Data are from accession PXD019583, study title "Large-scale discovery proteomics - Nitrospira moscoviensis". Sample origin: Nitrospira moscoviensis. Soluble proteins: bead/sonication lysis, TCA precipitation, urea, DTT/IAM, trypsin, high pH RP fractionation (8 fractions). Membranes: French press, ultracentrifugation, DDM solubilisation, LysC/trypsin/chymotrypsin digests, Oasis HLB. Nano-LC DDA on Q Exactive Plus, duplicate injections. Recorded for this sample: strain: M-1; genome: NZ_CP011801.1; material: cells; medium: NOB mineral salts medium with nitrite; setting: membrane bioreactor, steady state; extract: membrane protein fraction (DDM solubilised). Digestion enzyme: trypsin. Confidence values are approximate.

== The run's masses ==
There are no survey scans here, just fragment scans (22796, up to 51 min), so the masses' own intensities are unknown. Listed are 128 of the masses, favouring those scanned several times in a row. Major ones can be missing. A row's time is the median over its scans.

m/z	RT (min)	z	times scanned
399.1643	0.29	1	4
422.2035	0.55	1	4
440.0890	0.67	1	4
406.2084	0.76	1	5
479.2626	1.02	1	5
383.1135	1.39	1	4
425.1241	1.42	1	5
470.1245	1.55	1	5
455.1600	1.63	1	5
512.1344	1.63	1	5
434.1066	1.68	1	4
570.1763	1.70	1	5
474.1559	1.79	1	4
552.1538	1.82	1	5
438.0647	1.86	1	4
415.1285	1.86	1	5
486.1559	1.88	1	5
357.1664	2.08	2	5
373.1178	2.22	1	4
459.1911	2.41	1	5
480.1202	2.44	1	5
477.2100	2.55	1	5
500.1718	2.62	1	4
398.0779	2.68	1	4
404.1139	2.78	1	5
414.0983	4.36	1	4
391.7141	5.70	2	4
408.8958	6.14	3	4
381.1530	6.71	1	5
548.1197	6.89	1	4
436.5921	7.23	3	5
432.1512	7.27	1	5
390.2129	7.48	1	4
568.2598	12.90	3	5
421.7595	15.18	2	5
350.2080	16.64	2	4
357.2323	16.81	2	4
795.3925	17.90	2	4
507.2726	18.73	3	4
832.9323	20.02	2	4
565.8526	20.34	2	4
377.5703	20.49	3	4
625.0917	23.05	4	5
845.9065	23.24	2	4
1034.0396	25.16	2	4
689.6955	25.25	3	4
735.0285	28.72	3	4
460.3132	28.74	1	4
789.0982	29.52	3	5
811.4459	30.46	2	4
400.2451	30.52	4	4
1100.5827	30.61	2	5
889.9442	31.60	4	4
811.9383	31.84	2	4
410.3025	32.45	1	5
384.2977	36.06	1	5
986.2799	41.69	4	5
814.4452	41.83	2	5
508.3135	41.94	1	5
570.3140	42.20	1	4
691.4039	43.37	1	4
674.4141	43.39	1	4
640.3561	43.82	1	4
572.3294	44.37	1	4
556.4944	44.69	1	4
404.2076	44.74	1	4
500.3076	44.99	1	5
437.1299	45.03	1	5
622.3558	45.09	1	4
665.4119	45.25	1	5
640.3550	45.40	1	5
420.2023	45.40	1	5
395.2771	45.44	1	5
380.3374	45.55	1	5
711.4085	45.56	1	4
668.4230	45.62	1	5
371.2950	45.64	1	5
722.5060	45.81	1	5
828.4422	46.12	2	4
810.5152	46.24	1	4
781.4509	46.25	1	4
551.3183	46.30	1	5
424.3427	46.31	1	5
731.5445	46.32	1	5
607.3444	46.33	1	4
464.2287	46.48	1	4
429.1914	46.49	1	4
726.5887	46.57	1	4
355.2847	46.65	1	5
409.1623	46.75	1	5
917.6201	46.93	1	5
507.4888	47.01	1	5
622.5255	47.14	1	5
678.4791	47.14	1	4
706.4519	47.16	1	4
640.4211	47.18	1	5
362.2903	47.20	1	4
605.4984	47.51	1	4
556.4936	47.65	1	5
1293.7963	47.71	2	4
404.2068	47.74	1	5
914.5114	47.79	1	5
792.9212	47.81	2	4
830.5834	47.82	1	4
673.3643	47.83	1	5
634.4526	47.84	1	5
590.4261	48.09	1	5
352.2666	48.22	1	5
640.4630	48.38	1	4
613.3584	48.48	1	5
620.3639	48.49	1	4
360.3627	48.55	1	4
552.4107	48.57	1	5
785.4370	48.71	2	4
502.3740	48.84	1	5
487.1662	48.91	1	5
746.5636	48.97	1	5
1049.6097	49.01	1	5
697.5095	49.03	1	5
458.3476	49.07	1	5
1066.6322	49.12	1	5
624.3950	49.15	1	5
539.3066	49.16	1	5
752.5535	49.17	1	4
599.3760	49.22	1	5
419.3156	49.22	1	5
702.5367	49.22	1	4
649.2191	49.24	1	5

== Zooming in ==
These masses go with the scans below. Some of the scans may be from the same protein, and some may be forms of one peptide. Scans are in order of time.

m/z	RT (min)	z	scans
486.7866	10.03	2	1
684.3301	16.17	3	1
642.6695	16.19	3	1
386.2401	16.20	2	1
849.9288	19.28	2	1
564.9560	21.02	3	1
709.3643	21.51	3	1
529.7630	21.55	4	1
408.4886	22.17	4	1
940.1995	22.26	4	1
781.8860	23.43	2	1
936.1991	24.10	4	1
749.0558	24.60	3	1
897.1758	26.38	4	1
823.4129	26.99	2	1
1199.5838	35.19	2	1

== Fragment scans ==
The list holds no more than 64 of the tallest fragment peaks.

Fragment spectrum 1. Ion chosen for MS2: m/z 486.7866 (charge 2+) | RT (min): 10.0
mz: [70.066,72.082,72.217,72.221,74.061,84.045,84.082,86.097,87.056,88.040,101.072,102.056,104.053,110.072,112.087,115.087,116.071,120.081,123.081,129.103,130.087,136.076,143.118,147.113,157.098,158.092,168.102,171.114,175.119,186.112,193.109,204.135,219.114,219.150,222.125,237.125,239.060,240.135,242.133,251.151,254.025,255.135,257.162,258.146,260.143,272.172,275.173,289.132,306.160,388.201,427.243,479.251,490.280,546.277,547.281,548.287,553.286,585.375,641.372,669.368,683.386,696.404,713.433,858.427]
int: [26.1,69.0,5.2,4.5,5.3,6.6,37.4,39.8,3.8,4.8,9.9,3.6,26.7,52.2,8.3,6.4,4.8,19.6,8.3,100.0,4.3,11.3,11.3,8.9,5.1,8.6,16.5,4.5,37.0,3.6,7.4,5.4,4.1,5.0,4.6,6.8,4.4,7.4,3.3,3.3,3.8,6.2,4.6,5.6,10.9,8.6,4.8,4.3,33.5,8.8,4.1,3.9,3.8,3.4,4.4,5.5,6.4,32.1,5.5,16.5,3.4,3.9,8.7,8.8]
Peak assignments:
- 70.066: immonium P
- 72.082: immonium V
- 74.061: immonium T
- 84.045: immonium Q-NH3
- 84.082: immonium K-NH3
- 86.097: immonium L/I
- 101.072: immonium Q
- 104.053: immonium M
- 112.087: immonium R-NH3
- 158.092: y1-NH3
- 175.119: y1
- 242.133: b2-H2O
- 260.143: b2
- 388.201: b3
- 585.375: y5
- 696.404: y6-NH3
- 713.433: y6
Top candidate: MKQPVTLR
Match probability: 0.80
Competing matches: none found
Protein: Putative General secretion pathway protein D (NITMOv2_3369, A0A0K2GFN2), if the peptide is right

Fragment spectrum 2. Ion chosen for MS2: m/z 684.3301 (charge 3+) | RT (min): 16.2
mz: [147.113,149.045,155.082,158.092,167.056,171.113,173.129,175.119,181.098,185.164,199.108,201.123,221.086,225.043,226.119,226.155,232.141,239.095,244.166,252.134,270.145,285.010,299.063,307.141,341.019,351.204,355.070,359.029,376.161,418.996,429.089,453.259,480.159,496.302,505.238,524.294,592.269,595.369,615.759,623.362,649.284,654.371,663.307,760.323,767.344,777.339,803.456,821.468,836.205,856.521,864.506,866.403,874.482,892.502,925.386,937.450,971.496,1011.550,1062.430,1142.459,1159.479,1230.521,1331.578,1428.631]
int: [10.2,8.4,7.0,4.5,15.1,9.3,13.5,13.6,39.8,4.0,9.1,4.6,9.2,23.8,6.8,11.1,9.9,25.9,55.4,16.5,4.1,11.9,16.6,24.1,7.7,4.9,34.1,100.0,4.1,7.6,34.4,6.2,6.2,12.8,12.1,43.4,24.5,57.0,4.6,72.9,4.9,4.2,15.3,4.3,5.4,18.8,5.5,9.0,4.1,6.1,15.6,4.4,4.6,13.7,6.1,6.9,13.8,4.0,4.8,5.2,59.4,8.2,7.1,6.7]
Peak assignments:
- 158.092: y1-NH3
- 175.119: y1
- 181.098: y3++
- 226.119: int. APG
- 232.141: y2
- 252.134: int. PTA-H2O
- 270.145: int. PTA
- 453.259: b5
- 496.302: a6
- 505.238: y5
- 524.294: b6
- 592.269: y6
- 595.369: a7
- 615.759: y13++
- 623.362: b7
- 663.307: y7
- 760.323: y8-NH3
- 777.339: y8
- 803.456: b9-H2O
- 821.468: b9
- 864.506: a10
- 874.482: b10-H2O
- 892.502: b10
- 1062.430: y11
- 1142.459: y12-NH3
- 1159.479: y12
- 1230.521: y13
- 1331.578: y14
- 1428.631: y15
Top candidate: RAAPGAVPTAPD[Dehydrated]GMNASGSEGR
Match probability: 0.85
Competing matches: none found
Protein: Peptidoglycan-associated protein (pal, A0A0K2GHI3)

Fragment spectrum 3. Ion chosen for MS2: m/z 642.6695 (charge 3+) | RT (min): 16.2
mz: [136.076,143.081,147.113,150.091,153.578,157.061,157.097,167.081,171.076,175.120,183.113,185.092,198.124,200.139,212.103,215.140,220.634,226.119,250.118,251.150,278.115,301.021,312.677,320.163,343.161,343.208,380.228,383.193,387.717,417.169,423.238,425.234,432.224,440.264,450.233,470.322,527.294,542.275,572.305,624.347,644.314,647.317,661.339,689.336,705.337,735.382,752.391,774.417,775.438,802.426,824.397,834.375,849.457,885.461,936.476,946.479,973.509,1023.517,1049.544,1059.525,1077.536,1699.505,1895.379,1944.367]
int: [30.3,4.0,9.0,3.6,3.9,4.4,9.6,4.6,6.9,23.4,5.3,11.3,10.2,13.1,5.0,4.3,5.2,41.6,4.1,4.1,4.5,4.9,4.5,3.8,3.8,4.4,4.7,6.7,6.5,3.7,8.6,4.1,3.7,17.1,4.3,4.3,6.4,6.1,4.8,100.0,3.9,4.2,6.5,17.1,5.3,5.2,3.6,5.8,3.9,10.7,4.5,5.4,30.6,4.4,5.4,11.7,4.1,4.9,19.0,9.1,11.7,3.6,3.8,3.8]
Peak assignments:
- 157.097: int. SP-CO
- 167.081: int. SP-H2O
- 175.120: y1
- 185.092: int. SP
- 198.124: int. PQ-CO
- 215.140: int. IT
- 220.634: y4++
- 226.119: int. PQ
- 312.677: y6++
- 343.208: y3
- 423.238: y4-NH3
- 425.234: y8++
- 440.264: y4
- 450.233: int. PSPPA
- 527.294: y5
- 542.275: b5
- 624.347: y6
- 661.339: a6
- 689.336: b6
- 735.382: y7-NH3
- 752.391: y7
- 802.426: b7
- 849.457: y8
- 885.461: b8-H2O
- 936.476: y9
- 1023.517: y10
- 1049.544: a10
- 1059.525: b10-H2O
- 1077.536: b10
Top candidate: AREQGFITSSPQPSPPAR
Match probability: 0.99
Competing matches: none found
Protein: Urease subunit beta (ureB, A0A0K2G9Q4)

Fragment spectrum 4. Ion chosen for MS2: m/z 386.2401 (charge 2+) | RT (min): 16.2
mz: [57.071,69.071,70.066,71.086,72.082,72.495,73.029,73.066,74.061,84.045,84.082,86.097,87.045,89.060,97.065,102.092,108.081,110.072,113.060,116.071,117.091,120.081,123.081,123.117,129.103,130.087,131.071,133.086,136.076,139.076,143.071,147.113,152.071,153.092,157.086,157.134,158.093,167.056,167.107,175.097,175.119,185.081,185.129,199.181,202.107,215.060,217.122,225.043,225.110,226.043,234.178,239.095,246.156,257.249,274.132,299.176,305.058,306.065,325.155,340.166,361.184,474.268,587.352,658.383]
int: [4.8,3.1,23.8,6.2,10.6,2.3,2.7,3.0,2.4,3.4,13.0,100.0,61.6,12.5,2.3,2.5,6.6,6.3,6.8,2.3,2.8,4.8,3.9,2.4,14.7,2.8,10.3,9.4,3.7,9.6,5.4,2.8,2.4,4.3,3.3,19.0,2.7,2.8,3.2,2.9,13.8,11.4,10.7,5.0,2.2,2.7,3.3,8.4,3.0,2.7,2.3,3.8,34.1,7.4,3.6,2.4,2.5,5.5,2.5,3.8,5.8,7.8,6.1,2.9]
Peak assignments:
- 86.097: immonium L/I
- 157.134: a2
- 158.093: y1-NH3
- 175.119: y1
- 185.129: b2
- 246.156: y2
- 361.184: y3
- 474.268: y4
- 587.352: y5
- 658.383: y6
Top candidate: LAIIDAR
Match probability: 0.99
Competing matches: none found
Protein: Putative General secretion pathway protein D (NITMOv2_3369, A0A0K2GFN2)

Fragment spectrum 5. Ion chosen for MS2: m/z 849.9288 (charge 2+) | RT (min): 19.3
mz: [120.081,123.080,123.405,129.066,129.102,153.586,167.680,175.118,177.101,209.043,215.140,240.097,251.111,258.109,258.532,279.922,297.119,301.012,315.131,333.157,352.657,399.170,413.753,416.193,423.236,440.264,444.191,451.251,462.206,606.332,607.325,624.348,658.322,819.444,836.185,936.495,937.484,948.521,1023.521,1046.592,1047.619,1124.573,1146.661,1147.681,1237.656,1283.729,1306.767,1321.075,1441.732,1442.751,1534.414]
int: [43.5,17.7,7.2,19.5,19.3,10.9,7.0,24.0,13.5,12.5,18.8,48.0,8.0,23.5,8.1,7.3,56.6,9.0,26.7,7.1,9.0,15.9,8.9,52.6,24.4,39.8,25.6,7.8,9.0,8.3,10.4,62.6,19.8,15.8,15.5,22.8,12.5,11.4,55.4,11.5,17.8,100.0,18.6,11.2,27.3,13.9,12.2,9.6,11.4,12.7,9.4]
Compared with scan 3, the neutral mass is about 227.14 Da lighter. The peaks in common include scan 3's y1, y4, y6, y9 and y10. Shifted by that mass: that scan's b5 to 315.131 (b3 here).
Peak assignments:
- 120.081: immonium F
- 175.118: y1
- 215.140: int. IT
- 240.097: b2-H2O
- 258.109: b2
- 297.119: b3-H2O
- 315.131: b3
- 333.157: int. QGF
- 423.236: y4-NH3
- 440.264: y4
- 444.191: b4-H2O
- 462.206: b4
- 606.332: y6-H2O
- 607.325: y6-NH3
- 624.348: y6
- 658.322: b6-H2O
- 936.495: y9
- 1023.521: y10
- 1124.573: y11
- 1237.656: y12
- 1441.732: y14
Top candidate: EQGFITSSPQPSPPAR
Match probability: 0.99
Competing matches: none found
Protein: Urease subunit beta (ureB, A0A0K2G9Q4)

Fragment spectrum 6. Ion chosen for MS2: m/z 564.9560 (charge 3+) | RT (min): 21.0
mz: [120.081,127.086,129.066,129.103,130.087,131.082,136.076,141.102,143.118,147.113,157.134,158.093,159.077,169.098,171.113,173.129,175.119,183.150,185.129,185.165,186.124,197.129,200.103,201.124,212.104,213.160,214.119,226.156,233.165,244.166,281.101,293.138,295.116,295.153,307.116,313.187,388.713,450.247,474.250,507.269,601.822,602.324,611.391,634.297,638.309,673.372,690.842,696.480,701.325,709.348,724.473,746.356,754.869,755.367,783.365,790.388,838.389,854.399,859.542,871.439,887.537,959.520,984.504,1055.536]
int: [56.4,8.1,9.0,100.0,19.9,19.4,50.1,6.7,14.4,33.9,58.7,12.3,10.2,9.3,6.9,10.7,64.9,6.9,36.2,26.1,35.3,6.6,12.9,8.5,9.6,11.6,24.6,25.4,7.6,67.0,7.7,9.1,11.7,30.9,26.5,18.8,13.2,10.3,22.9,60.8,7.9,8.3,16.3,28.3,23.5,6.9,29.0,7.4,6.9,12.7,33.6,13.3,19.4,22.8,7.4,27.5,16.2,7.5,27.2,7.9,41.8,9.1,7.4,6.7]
Peak assignments:
- 120.081: immonium F
- 157.134: a2
- 158.093: y1-NH3
- 175.119: y1
- 185.129: b2
- 313.187: b3
- 450.247: y4
- 507.269: y5
- 634.297: y12++
- 638.309: y6
- 690.842: y13++
- 709.348: y7
- 746.356: y14-NH3++
- 754.869: y14++
- 755.367: y14++ 13C
- 790.388: y15++
- 838.389: y8
- 984.504: b9
Top candidate: LAQLGRTDEAMGGFAR
Match probability: 0.99
Competing matches: none found
Protein: Putative General secretion pathway protein D (NITMOv2_3369, A0A0K2GFN2)

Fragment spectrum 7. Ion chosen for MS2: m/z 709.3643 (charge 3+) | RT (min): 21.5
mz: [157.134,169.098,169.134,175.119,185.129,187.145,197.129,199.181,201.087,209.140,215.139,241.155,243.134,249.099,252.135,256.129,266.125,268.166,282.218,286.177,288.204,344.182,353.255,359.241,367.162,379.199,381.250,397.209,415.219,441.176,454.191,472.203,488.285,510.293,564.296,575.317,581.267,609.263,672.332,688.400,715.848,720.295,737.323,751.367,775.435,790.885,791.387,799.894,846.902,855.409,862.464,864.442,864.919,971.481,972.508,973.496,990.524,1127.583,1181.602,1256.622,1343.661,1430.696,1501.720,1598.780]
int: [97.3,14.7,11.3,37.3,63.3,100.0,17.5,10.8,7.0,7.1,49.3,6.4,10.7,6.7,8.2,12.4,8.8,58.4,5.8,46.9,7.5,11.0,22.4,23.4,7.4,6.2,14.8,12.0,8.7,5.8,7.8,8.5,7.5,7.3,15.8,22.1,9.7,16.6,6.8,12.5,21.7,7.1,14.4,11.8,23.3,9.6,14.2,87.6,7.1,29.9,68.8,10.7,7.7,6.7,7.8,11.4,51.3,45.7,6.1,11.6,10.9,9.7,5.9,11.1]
Peak assignments:
- 157.134: a2
- 169.098: int. PA
- 175.119: y1
- 185.129: b2
- 187.145: int. LT-CO
- 197.129: int. LT-H2O
- 201.087: int. EA
- 215.139: int. LT
- 243.134: int. IE
- 256.129: int. PAS
- 266.125: int. HQ
- 268.166: b3-H2O
- 286.177: b3
- 288.204: y2
- 344.182: int. TIE
- 359.241: y3
- 381.250: b4-H2O
- 441.176: int. SSEH
- 472.203: int. PASSE
- 488.285: y4
- 510.293: b5-H2O
- 564.296: y10++
- 575.317: y5
- 609.263: int. PASSEH
- 672.332: y12++
- 688.400: y6
- 715.848: y13++
- 751.367: y14++
- 775.435: y7
- 790.885: y15-H2O++
- 791.387: y15-NH3++
- 799.894: y15++
- 855.409: y16-H2O++
- 862.464: y8
- 971.481: y18++
- 972.508: y9-H2O
- 973.496: y9-NH3
- 990.524: y9
- 1127.583: y10
- 1256.622: y11
- 1343.661: y12
- 1430.696: y13
- 1501.720: y14
- 1598.780: y15
Top candidate: ALTIEPASSEHQSSLSEAIR
Match probability: 0.99
Competing matches: none found
Protein: Putative General secretion pathway protein D (NITMOv2_3369, A0A0K2GFN2)

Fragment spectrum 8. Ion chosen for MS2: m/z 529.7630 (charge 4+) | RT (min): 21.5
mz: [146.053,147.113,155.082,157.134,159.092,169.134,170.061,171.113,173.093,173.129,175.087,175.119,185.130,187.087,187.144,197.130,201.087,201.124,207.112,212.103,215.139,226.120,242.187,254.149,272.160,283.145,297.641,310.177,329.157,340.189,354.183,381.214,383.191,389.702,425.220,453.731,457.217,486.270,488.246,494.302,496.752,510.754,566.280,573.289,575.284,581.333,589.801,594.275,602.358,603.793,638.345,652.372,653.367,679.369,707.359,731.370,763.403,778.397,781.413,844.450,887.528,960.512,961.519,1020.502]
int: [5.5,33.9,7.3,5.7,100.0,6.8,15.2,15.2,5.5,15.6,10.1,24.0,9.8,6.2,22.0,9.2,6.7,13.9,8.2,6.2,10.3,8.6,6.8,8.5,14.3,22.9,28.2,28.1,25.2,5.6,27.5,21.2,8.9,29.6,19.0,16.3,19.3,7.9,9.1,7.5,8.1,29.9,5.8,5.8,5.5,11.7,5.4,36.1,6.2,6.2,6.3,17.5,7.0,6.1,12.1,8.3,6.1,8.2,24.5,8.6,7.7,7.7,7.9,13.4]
Peak assignments:
- 147.113: y1
- 157.134: int. LA-CO
- 159.092: immonium W
- 173.093: int. EA-CO
- 173.129: int. SL-CO
- 185.130: int. LA
- 201.087: int. EA
- 201.124: int. SL
- 254.149: int. ASL-H2O
- 272.160: int. ASL
- 297.641: b5++
- 310.177: y2
- 329.157: b3
- 354.183: b6++
- 381.214: y3
- 389.702: b7++
- 425.220: b8++
- 453.731: b9++
- 457.217: b4
- 494.302: y4
- 510.754: b10++
- 566.280: a5
- 581.333: y5
- 594.275: b5
- 603.793: b11++
- 652.372: y6
- 679.369: a6
- 707.359: b6
- 763.403: y7-H2O
- 778.397: b7
- 781.413: y7
- 1020.502: b10
Top candidate: RGDQHLAAGNWEEASLAYK
Match probability: 0.99
Competing matches: none found
Protein: Putative General secretion pathway protein D (NITMOv2_3369, A0A0K2GFN2)

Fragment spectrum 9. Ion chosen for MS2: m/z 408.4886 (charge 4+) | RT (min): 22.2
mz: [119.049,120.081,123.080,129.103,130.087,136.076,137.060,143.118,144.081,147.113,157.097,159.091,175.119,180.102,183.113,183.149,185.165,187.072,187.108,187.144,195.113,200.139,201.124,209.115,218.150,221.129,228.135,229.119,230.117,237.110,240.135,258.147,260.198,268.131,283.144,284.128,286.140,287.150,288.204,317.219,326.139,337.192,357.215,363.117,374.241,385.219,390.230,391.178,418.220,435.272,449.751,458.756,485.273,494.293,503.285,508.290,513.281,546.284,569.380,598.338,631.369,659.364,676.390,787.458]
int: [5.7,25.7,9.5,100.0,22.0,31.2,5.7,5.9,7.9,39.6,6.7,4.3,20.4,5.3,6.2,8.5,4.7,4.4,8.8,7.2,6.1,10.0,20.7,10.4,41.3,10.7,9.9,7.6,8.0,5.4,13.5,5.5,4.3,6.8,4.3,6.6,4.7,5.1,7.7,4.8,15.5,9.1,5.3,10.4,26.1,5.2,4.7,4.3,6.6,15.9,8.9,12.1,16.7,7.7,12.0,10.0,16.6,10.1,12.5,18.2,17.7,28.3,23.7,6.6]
Peak assignments:
- 120.081: immonium F
- 129.103: y1-H2O
- 130.087: y1-NH3
- 144.081: b2-NH3++
- 147.113: y1
- 200.139: y2-H2O
- 201.124: y2-NH3
- 218.150: y2
- 228.135: int. GVA
- 268.131: int. EGV-H2O
- 286.140: int. EGV
- 287.150: b2-NH3
- 317.219: y3
- 357.215: y4-NH3
- 374.241: y4
- 390.230: a3
- 418.220: b3
- 449.751: b8-H2O++
- 458.756: b8++
- 485.273: y5-H2O
- 503.285: y5
- 508.290: b9++
- 546.284: b5
- 631.369: a6
- 659.364: b6
- 787.458: b7
Top candidate: FRNAGIKEVLEGVAK
Match probability: 0.99
Competing matches: none found
Protein: Putative General secretion pathway protein D (NITMOv2_3369, A0A0K2GFN2)
Looks chimeric with: LRDQIYFLR, charge 3, m/z 408.57; its peaks: y1 175.119, y2 288.204, b3 385.219, y3 435.272, b4 513.281, y4 598.338

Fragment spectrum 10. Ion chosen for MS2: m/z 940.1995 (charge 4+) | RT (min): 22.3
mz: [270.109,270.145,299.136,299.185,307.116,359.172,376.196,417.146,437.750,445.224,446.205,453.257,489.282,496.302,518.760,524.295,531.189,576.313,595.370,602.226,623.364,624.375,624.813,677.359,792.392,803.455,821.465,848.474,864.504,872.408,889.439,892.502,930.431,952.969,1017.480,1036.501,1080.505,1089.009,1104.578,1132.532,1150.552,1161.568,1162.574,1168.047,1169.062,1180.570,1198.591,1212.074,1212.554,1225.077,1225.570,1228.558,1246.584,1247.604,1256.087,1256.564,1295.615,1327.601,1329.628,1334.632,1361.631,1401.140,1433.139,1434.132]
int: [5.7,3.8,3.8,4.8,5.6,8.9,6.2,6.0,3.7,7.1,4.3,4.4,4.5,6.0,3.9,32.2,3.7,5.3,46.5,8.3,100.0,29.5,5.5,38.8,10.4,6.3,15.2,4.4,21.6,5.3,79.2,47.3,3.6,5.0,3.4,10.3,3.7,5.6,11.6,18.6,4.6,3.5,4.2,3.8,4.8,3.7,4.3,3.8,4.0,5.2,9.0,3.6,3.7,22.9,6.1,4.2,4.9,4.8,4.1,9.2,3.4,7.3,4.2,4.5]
Peak assignments:
- 270.109: int. PDG
- 270.145: int. PTA
- 299.136: int. SPN
- 299.185: b3
- 359.172: y3-NH3
- 376.196: y3
- 417.146: int. PDGM[Oxidation]
- 437.750: b10-H2O++
- 445.224: y8++
- 446.205: int. SPNF
- 453.257: b5
- 489.282: y4
- 496.302: a6
- 518.760: y9++
- 524.295: b6
- 531.189: int. PDGM[Oxidation]N
- 576.313: y5
- 595.370: a7
- 602.226: int. PDGM[Oxidation]NA
- 623.364: b7
- 677.359: y6
- 792.392: y7
- 803.455: b9-H2O
- 821.465: b9
- 864.504: a10
- 872.408: y8-NH3
- 889.439: y8
- 892.502: b10
- 1036.501: y9
- 1080.505: y21-NH3++
- 1089.009: y21++
- 1104.578: b12
- 1132.532: y22++
- 1150.552: y10
- 1168.047: y23++
- 1212.074: b26++
- 1225.077: y24++
- 1225.570: y24++ 13C
- 1246.584: b27-H2O++
- 1247.604: y11
- 1295.615: b28-NH3++
- 1334.632: y12
- 1401.140: y28-CH4SO++
- 1433.139: y28++
Top candidate: RAAPGAVPTAPDGM[Oxidation]NASGSEGREAGVSPNFPDTSLSNR with an M+1 precursor
Match probability: 0.65
Competing matches: RAAPGAVPTAPDGM[Oxidation]N[Deamidated]ASGSEGREAGVSPNFPDTSLSNR, 0.20
The 1 Da shift has two readings: isotope or deamidation.
Protein: Peptidoglycan-associated protein (pal, A0A0K2GHI3)

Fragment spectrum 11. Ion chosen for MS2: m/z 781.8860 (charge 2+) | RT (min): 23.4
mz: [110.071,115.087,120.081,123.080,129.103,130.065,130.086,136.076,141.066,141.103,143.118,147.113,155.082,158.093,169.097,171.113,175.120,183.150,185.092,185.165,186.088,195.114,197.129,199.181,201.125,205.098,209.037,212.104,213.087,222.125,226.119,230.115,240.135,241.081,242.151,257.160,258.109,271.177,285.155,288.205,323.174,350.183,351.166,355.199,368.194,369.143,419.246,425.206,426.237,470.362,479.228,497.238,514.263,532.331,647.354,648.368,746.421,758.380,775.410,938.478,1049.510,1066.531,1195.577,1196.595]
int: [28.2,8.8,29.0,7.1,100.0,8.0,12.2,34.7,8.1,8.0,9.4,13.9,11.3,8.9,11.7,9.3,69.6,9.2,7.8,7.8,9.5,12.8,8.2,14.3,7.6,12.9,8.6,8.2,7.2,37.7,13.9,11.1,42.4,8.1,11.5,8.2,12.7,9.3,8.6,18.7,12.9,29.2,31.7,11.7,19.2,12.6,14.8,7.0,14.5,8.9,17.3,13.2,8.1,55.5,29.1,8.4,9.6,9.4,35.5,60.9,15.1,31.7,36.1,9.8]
Peak assignments:
- 136.076: immonium Y
- 158.093: y1-NH3
- 175.120: y1
- 222.125: b2-H2O
- 230.115: int. QE-CO
- 240.135: b2
- 257.160: int. KQ
- 258.109: int. QE
- 271.177: y2-NH3
- 288.205: y2
- 350.183: b3-H2O
- 351.166: b3-NH3
- 368.194: b3
- 419.246: y3
- 479.228: b4-H2O
- 497.238: b4
- 514.263: int. KQEQ
- 532.331: y4
- 647.354: y5
- 758.380: y6-NH3
- 775.410: y6
- 938.478: y7
- 1049.510: y8-NH3
- 1066.531: y8
- 1195.577: y9
Top candidate: [Gln->pyro-Glu]-QKQEQYQDLMIR
Match probability: 0.99
Competing matches: none found
Protein: Putative General secretion pathway protein D (NITMOv2_3369, A0A0K2GFN2)

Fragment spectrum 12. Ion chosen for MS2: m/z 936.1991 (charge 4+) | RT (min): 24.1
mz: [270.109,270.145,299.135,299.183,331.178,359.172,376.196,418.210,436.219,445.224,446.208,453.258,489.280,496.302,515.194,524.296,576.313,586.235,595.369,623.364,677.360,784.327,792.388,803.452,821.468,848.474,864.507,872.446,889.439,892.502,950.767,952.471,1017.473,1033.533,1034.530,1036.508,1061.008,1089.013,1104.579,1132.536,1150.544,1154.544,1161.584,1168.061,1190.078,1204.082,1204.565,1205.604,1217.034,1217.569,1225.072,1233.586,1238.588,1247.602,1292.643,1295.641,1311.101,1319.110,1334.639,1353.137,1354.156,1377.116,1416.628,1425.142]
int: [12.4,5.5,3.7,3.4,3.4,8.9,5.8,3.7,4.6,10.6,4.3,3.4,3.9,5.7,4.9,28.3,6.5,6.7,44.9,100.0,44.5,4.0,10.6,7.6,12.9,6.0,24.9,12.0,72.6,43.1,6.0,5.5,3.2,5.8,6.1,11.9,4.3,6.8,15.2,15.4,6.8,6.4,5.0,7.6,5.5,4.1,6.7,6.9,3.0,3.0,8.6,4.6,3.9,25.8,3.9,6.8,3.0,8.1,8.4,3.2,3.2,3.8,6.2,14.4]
Peak assignments:
- 270.109: int. PDG
- 270.145: int. PTA
- 299.135: int. SPN
- 299.183: b3
- 359.172: y3-NH3
- 376.196: y3
- 436.219: y8-H2O++
- 445.224: y8++
- 453.258: b5
- 489.280: y4
- 496.302: a6
- 515.194: int. PDGMN
- 524.296: b6
- 576.313: y5
- 586.235: int. PDGMNA
- 595.369: a7
- 623.364: b7
- 677.360: y6
- 792.388: y7
- 803.452: b9-H2O
- 821.468: b9
- 864.507: a10
- 889.439: y8
- 892.502: b10
- 952.471: y18++
- 1017.473: b22-NH3++
- 1036.508: y9
- 1089.013: y21++
- 1104.579: b12
- 1132.536: y22++
- 1150.544: y10
- 1154.544: b25++
- 1168.061: y23++
- 1204.082: b26++
- 1225.072: y24++
- 1238.588: b27-H2O++
- 1247.602: y11
- 1292.643: b14
- 1319.110: y26++
- 1334.639: y12
- 1353.137: b29++
- 1416.628: y28-NH3++
- 1425.142: y28++
Top candidate: RAAPGAVPTAPDGMNASGSEGREAGVSPNFPDTSLSNR with an M+1 precursor
Match probability: 0.99
Competing matches: none found
Protein: Peptidoglycan-associated protein (pal, A0A0K2GHI3)

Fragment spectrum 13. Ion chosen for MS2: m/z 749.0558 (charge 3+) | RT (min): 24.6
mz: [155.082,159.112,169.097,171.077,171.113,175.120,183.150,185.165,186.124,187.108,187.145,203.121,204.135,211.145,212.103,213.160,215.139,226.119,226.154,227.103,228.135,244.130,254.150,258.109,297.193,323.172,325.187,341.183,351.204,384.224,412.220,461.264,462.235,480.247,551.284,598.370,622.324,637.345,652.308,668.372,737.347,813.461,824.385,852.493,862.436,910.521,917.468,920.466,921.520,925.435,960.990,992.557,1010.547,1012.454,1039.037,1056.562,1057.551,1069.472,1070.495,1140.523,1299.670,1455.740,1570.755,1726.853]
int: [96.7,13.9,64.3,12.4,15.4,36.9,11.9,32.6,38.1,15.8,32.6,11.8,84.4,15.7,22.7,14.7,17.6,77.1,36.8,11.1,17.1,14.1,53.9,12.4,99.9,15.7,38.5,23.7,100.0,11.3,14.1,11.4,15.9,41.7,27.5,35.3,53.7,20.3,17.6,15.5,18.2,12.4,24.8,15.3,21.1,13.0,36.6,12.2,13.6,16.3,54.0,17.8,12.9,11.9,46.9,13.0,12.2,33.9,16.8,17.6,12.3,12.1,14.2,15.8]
Peak assignments:
- 155.082: int. PG
- 169.097: b2
- 186.124: y2-H2O
- 187.108: y2-NH3
- 204.135: y2
- 226.119: b3
- 244.130: int. GVS
- 254.150: int. PGV
- 258.109: int. DAA
- 297.193: a4
- 325.187: b4
- 341.183: int. PGVS
- 351.204: y3
- 384.224: a5
- 412.220: b5
- 462.235: y4-H2O
- 480.247: y4
- 551.284: y5
- 622.324: y6
- 737.347: y7
- 824.385: y8
- 917.468: y18++
- 925.435: y9
- 960.990: y19++
- 992.557: b10
- 1012.454: y10
- 1039.037: y21++
- 1069.472: y11
- 1140.523: y12
Top candidate: APGVSPVRVELAGSTSDAAEFGK
Match probability: 0.99
Competing matches: none found
Protein: Putative General secretion pathway protein D (NITMOv2_3369, A0A0K2GFN2)

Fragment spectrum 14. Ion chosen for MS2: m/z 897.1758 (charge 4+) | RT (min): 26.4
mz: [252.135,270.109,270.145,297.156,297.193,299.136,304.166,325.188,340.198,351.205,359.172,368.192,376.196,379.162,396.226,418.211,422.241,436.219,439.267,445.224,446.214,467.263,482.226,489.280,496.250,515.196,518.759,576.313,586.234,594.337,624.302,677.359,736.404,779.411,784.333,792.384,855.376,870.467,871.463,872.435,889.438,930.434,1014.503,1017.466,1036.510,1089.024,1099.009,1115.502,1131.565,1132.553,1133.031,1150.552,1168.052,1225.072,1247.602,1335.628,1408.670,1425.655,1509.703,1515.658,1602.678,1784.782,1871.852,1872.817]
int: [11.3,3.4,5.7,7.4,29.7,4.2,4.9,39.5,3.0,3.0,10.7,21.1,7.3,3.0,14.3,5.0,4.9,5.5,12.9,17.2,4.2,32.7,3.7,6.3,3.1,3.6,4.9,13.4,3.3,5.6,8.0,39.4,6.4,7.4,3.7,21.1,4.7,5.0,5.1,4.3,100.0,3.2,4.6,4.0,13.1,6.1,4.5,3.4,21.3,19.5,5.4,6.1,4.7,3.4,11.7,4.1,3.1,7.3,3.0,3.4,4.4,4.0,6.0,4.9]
Peak assignments:
- 252.135: int. PTA-H2O
- 270.109: int. PDG
- 270.145: int. PTA
- 297.156: b4
- 299.136: int. SPN
- 325.188: int. PGAV
- 340.198: a5
- 359.172: y3-NH3
- 368.192: b5
- 376.196: y3
- 422.241: int. PGAVP
- 436.219: y8-H2O++
- 439.267: a6
- 445.224: y8++
- 467.263: b6
- 482.226: int. PTAPD
- 489.280: y4
- 515.196: int. PDGMN
- 518.759: y9++
- 576.313: y5
- 586.234: int. PDGMNA
- 624.302: y11++
- 677.359: y6
- 736.404: b9
- 792.384: y7
- 889.438: y8
- 1036.510: y9
- 1089.024: y21++
- 1132.553: y10-H2O
- 1150.552: y10
- 1168.052: y23++
- 1225.072: y24++
- 1247.602: y11
- 1408.670: b16
Top candidate: AAPGAVPTAPDGMNASGSEGREAGVSPNFPDTSLSNR with an M+1 precursor
Match probability: 0.85
Competing matches: none found
Protein: Peptidoglycan-associated protein (pal, A0A0K2GHI3)

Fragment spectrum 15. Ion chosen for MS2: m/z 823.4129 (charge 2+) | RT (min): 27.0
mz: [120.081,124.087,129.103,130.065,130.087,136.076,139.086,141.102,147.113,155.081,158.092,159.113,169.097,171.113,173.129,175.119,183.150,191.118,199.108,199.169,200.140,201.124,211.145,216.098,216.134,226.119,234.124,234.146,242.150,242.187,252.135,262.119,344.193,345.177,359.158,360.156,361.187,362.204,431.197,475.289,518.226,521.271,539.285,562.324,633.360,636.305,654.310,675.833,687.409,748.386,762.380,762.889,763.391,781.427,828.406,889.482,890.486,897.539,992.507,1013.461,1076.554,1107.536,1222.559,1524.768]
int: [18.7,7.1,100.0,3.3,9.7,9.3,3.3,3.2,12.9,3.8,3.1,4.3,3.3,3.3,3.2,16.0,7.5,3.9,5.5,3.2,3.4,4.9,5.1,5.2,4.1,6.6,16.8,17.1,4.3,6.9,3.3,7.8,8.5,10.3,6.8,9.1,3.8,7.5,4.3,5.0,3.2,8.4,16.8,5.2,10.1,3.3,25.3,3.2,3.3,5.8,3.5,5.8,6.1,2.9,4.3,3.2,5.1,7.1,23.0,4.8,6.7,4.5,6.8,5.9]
Peak assignments:
- 120.081: immonium F
- 129.103: y1-H2O
- 130.087: y1-NH3
- 147.113: y1
- 155.081: a2
- 216.134: y2-H2O
- 234.146: y2
- 344.193: y3-H2O
- 345.177: y3-NH3
- 359.158: int. KDD
- 360.156: int. DPF
- 362.204: y3
- 431.197: int. PFDA
- 475.289: y4
- 518.226: int. PFDAS
- 521.271: b5-H2O
- 539.285: b5
- 562.324: y5
- 633.360: y6
- 636.305: b6-H2O
- 654.310: b6
- 675.833: y12++
- 748.386: y7
- 992.507: y9
- 1013.461: b9
- 1107.536: y10
- 1222.559: y11
Top candidate: [Gln->pyro-Glu]-QALKDDPFDASLQSK
Match probability: 0.99
Competing matches: none found
Protein: Putative General secretion pathway protein D (NITMOv2_3369, A0A0K2GFN2)

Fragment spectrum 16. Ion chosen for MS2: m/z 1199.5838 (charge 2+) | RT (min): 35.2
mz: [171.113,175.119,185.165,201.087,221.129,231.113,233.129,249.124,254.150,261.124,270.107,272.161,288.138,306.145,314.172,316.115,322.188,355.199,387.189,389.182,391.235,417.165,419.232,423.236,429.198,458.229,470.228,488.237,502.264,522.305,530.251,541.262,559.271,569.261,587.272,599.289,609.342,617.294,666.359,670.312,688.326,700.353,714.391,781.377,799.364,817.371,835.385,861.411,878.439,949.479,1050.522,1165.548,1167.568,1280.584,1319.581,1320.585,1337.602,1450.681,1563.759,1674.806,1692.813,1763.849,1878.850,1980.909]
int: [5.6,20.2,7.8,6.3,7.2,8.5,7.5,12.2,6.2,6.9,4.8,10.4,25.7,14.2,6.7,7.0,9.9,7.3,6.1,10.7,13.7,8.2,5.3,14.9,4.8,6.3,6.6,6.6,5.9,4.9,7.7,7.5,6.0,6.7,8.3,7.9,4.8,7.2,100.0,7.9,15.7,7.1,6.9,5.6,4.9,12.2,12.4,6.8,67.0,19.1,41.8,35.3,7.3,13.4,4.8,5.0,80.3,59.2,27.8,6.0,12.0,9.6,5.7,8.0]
Peak assignments:
- 171.113: int. GL
- 175.119: y1
- 201.087: int. AE
- 221.129: a2
- 231.113: b2-H2O
- 249.124: b2
- 254.150: int. TGL-H2O
- 270.107: int. PDG
- 272.161: int. TGL
- 288.138: b3-H2O
- 306.145: b3
- 314.172: int. AEI
- 316.115: int. DAE
- 322.188: y2
- 387.189: int. GLTD
- 391.235: a4
- 417.165: int. TDAE
- 419.232: b4
- 423.236: y3
- 429.198: int. DAEI
- 502.264: b5-H2O
- 522.305: y4
- 609.342: y5
- 617.294: b6-H2O
- 666.359: y6
- 688.326: b7-H2O
- 817.371: b8-H2O
- 835.385: b8
- 861.411: y8-NH3
- 878.439: y8
- 949.479: y9
- 1050.522: y10
- 1165.548: y11
- 1280.584: y12
- 1319.581: y13-H2O
- 1320.585: y13-H2O 13C
- 1337.602: y13
- 1450.681: y14
- 1563.759: y15
- 1674.806: y16-H2O
- 1692.813: y16
- 1763.849: y17
Top candidate: FTGLTDAEILGDDTAPDGSVTFR
Match probability: 0.99
Competing matches: none found
Protein: Putative General secretion pathway protein D (NITMOv2_3369, A0A0K2GFN2)

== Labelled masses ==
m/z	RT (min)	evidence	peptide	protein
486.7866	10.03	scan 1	MKQPVTLR (uncertain)	Putative General secretion pathway protein D (A0A0K2GFN2), if the peptide is right
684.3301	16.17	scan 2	RAAPGAVPTAPD[Dehydrated]GMNASGSEGR	pal
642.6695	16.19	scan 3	AREQGFITSSPQPSPPAR	ureB
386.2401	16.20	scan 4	LAIIDAR	Putative General secretion pathway protein D (A0A0K2GFN2)
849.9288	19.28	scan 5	EQGFITSSPQPSPPAR	ureB
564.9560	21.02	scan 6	LAQLGRTDEAMGGFAR	Putative General secretion pathway protein D (A0A0K2GFN2)
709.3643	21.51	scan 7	ALTIEPASSEHQSSLSEAIR	Putative General secretion pathway protein D (A0A0K2GFN2)
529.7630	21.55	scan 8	RGDQHLAAGNWEEASLAYK	Putative General secretion pathway protein D (A0A0K2GFN2)
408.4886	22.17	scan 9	FRNAGIKEVLEGVAK	Putative General secretion pathway protein D (A0A0K2GFN2)
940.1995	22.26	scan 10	RAAPGAVPTAPDGM[Oxidation]NASGSEGREAGVSPNFPDTSLSNR with an M+1 precursor (uncertain)	pal
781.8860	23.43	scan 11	[Gln->pyro-Glu]-QKQEQYQDLMIR	Putative General secretion pathway protein D (A0A0K2GFN2)
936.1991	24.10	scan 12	RAAPGAVPTAPDGMNASGSEGREAGVSPNFPDTSLSNR with an M+1 precursor	pal
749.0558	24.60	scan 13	APGVSPVRVELAGSTSDAAEFGK	Putative General secretion pathway protein D (A0A0K2GFN2)
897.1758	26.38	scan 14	AAPGAVPTAPDGMNASGSEGREAGVSPNFPDTSLSNR with an M+1 precursor	pal
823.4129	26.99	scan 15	[Gln->pyro-Glu]-QALKDDPFDASLQSK	Putative General secretion pathway protein D (A0A0K2GFN2)
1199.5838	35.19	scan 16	FTGLTDAEILGDDTAPDGSVTFR	Putative General secretion pathway protein D (A0A0K2GFN2)

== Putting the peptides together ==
- Scans 2, 10, 12 and 14: 3 peptides of Peptidoglycan-associated protein (pal, A0A0K2GHI3). These scans cover residues 45-82 of its 246 residues.
- Scans 3 and 5: 2 peptides of Urease subunit beta (ureB, A0A0K2G9Q4). These scans cover residues 144-161 of its 164 residues.
- Scans 4, 6, 7, 8, 9, 11, 13, 15 and 16: 9 peptides of Putative General secretion pathway protein D (NITMOv2_3369, A0A0K2GFN2). These scans cover residues 38-71, 106-125, 139-154, 193-207, 264-275, 674-680, 700-722 and 742-764 of its 770 residues. Scan 1 may belong here too.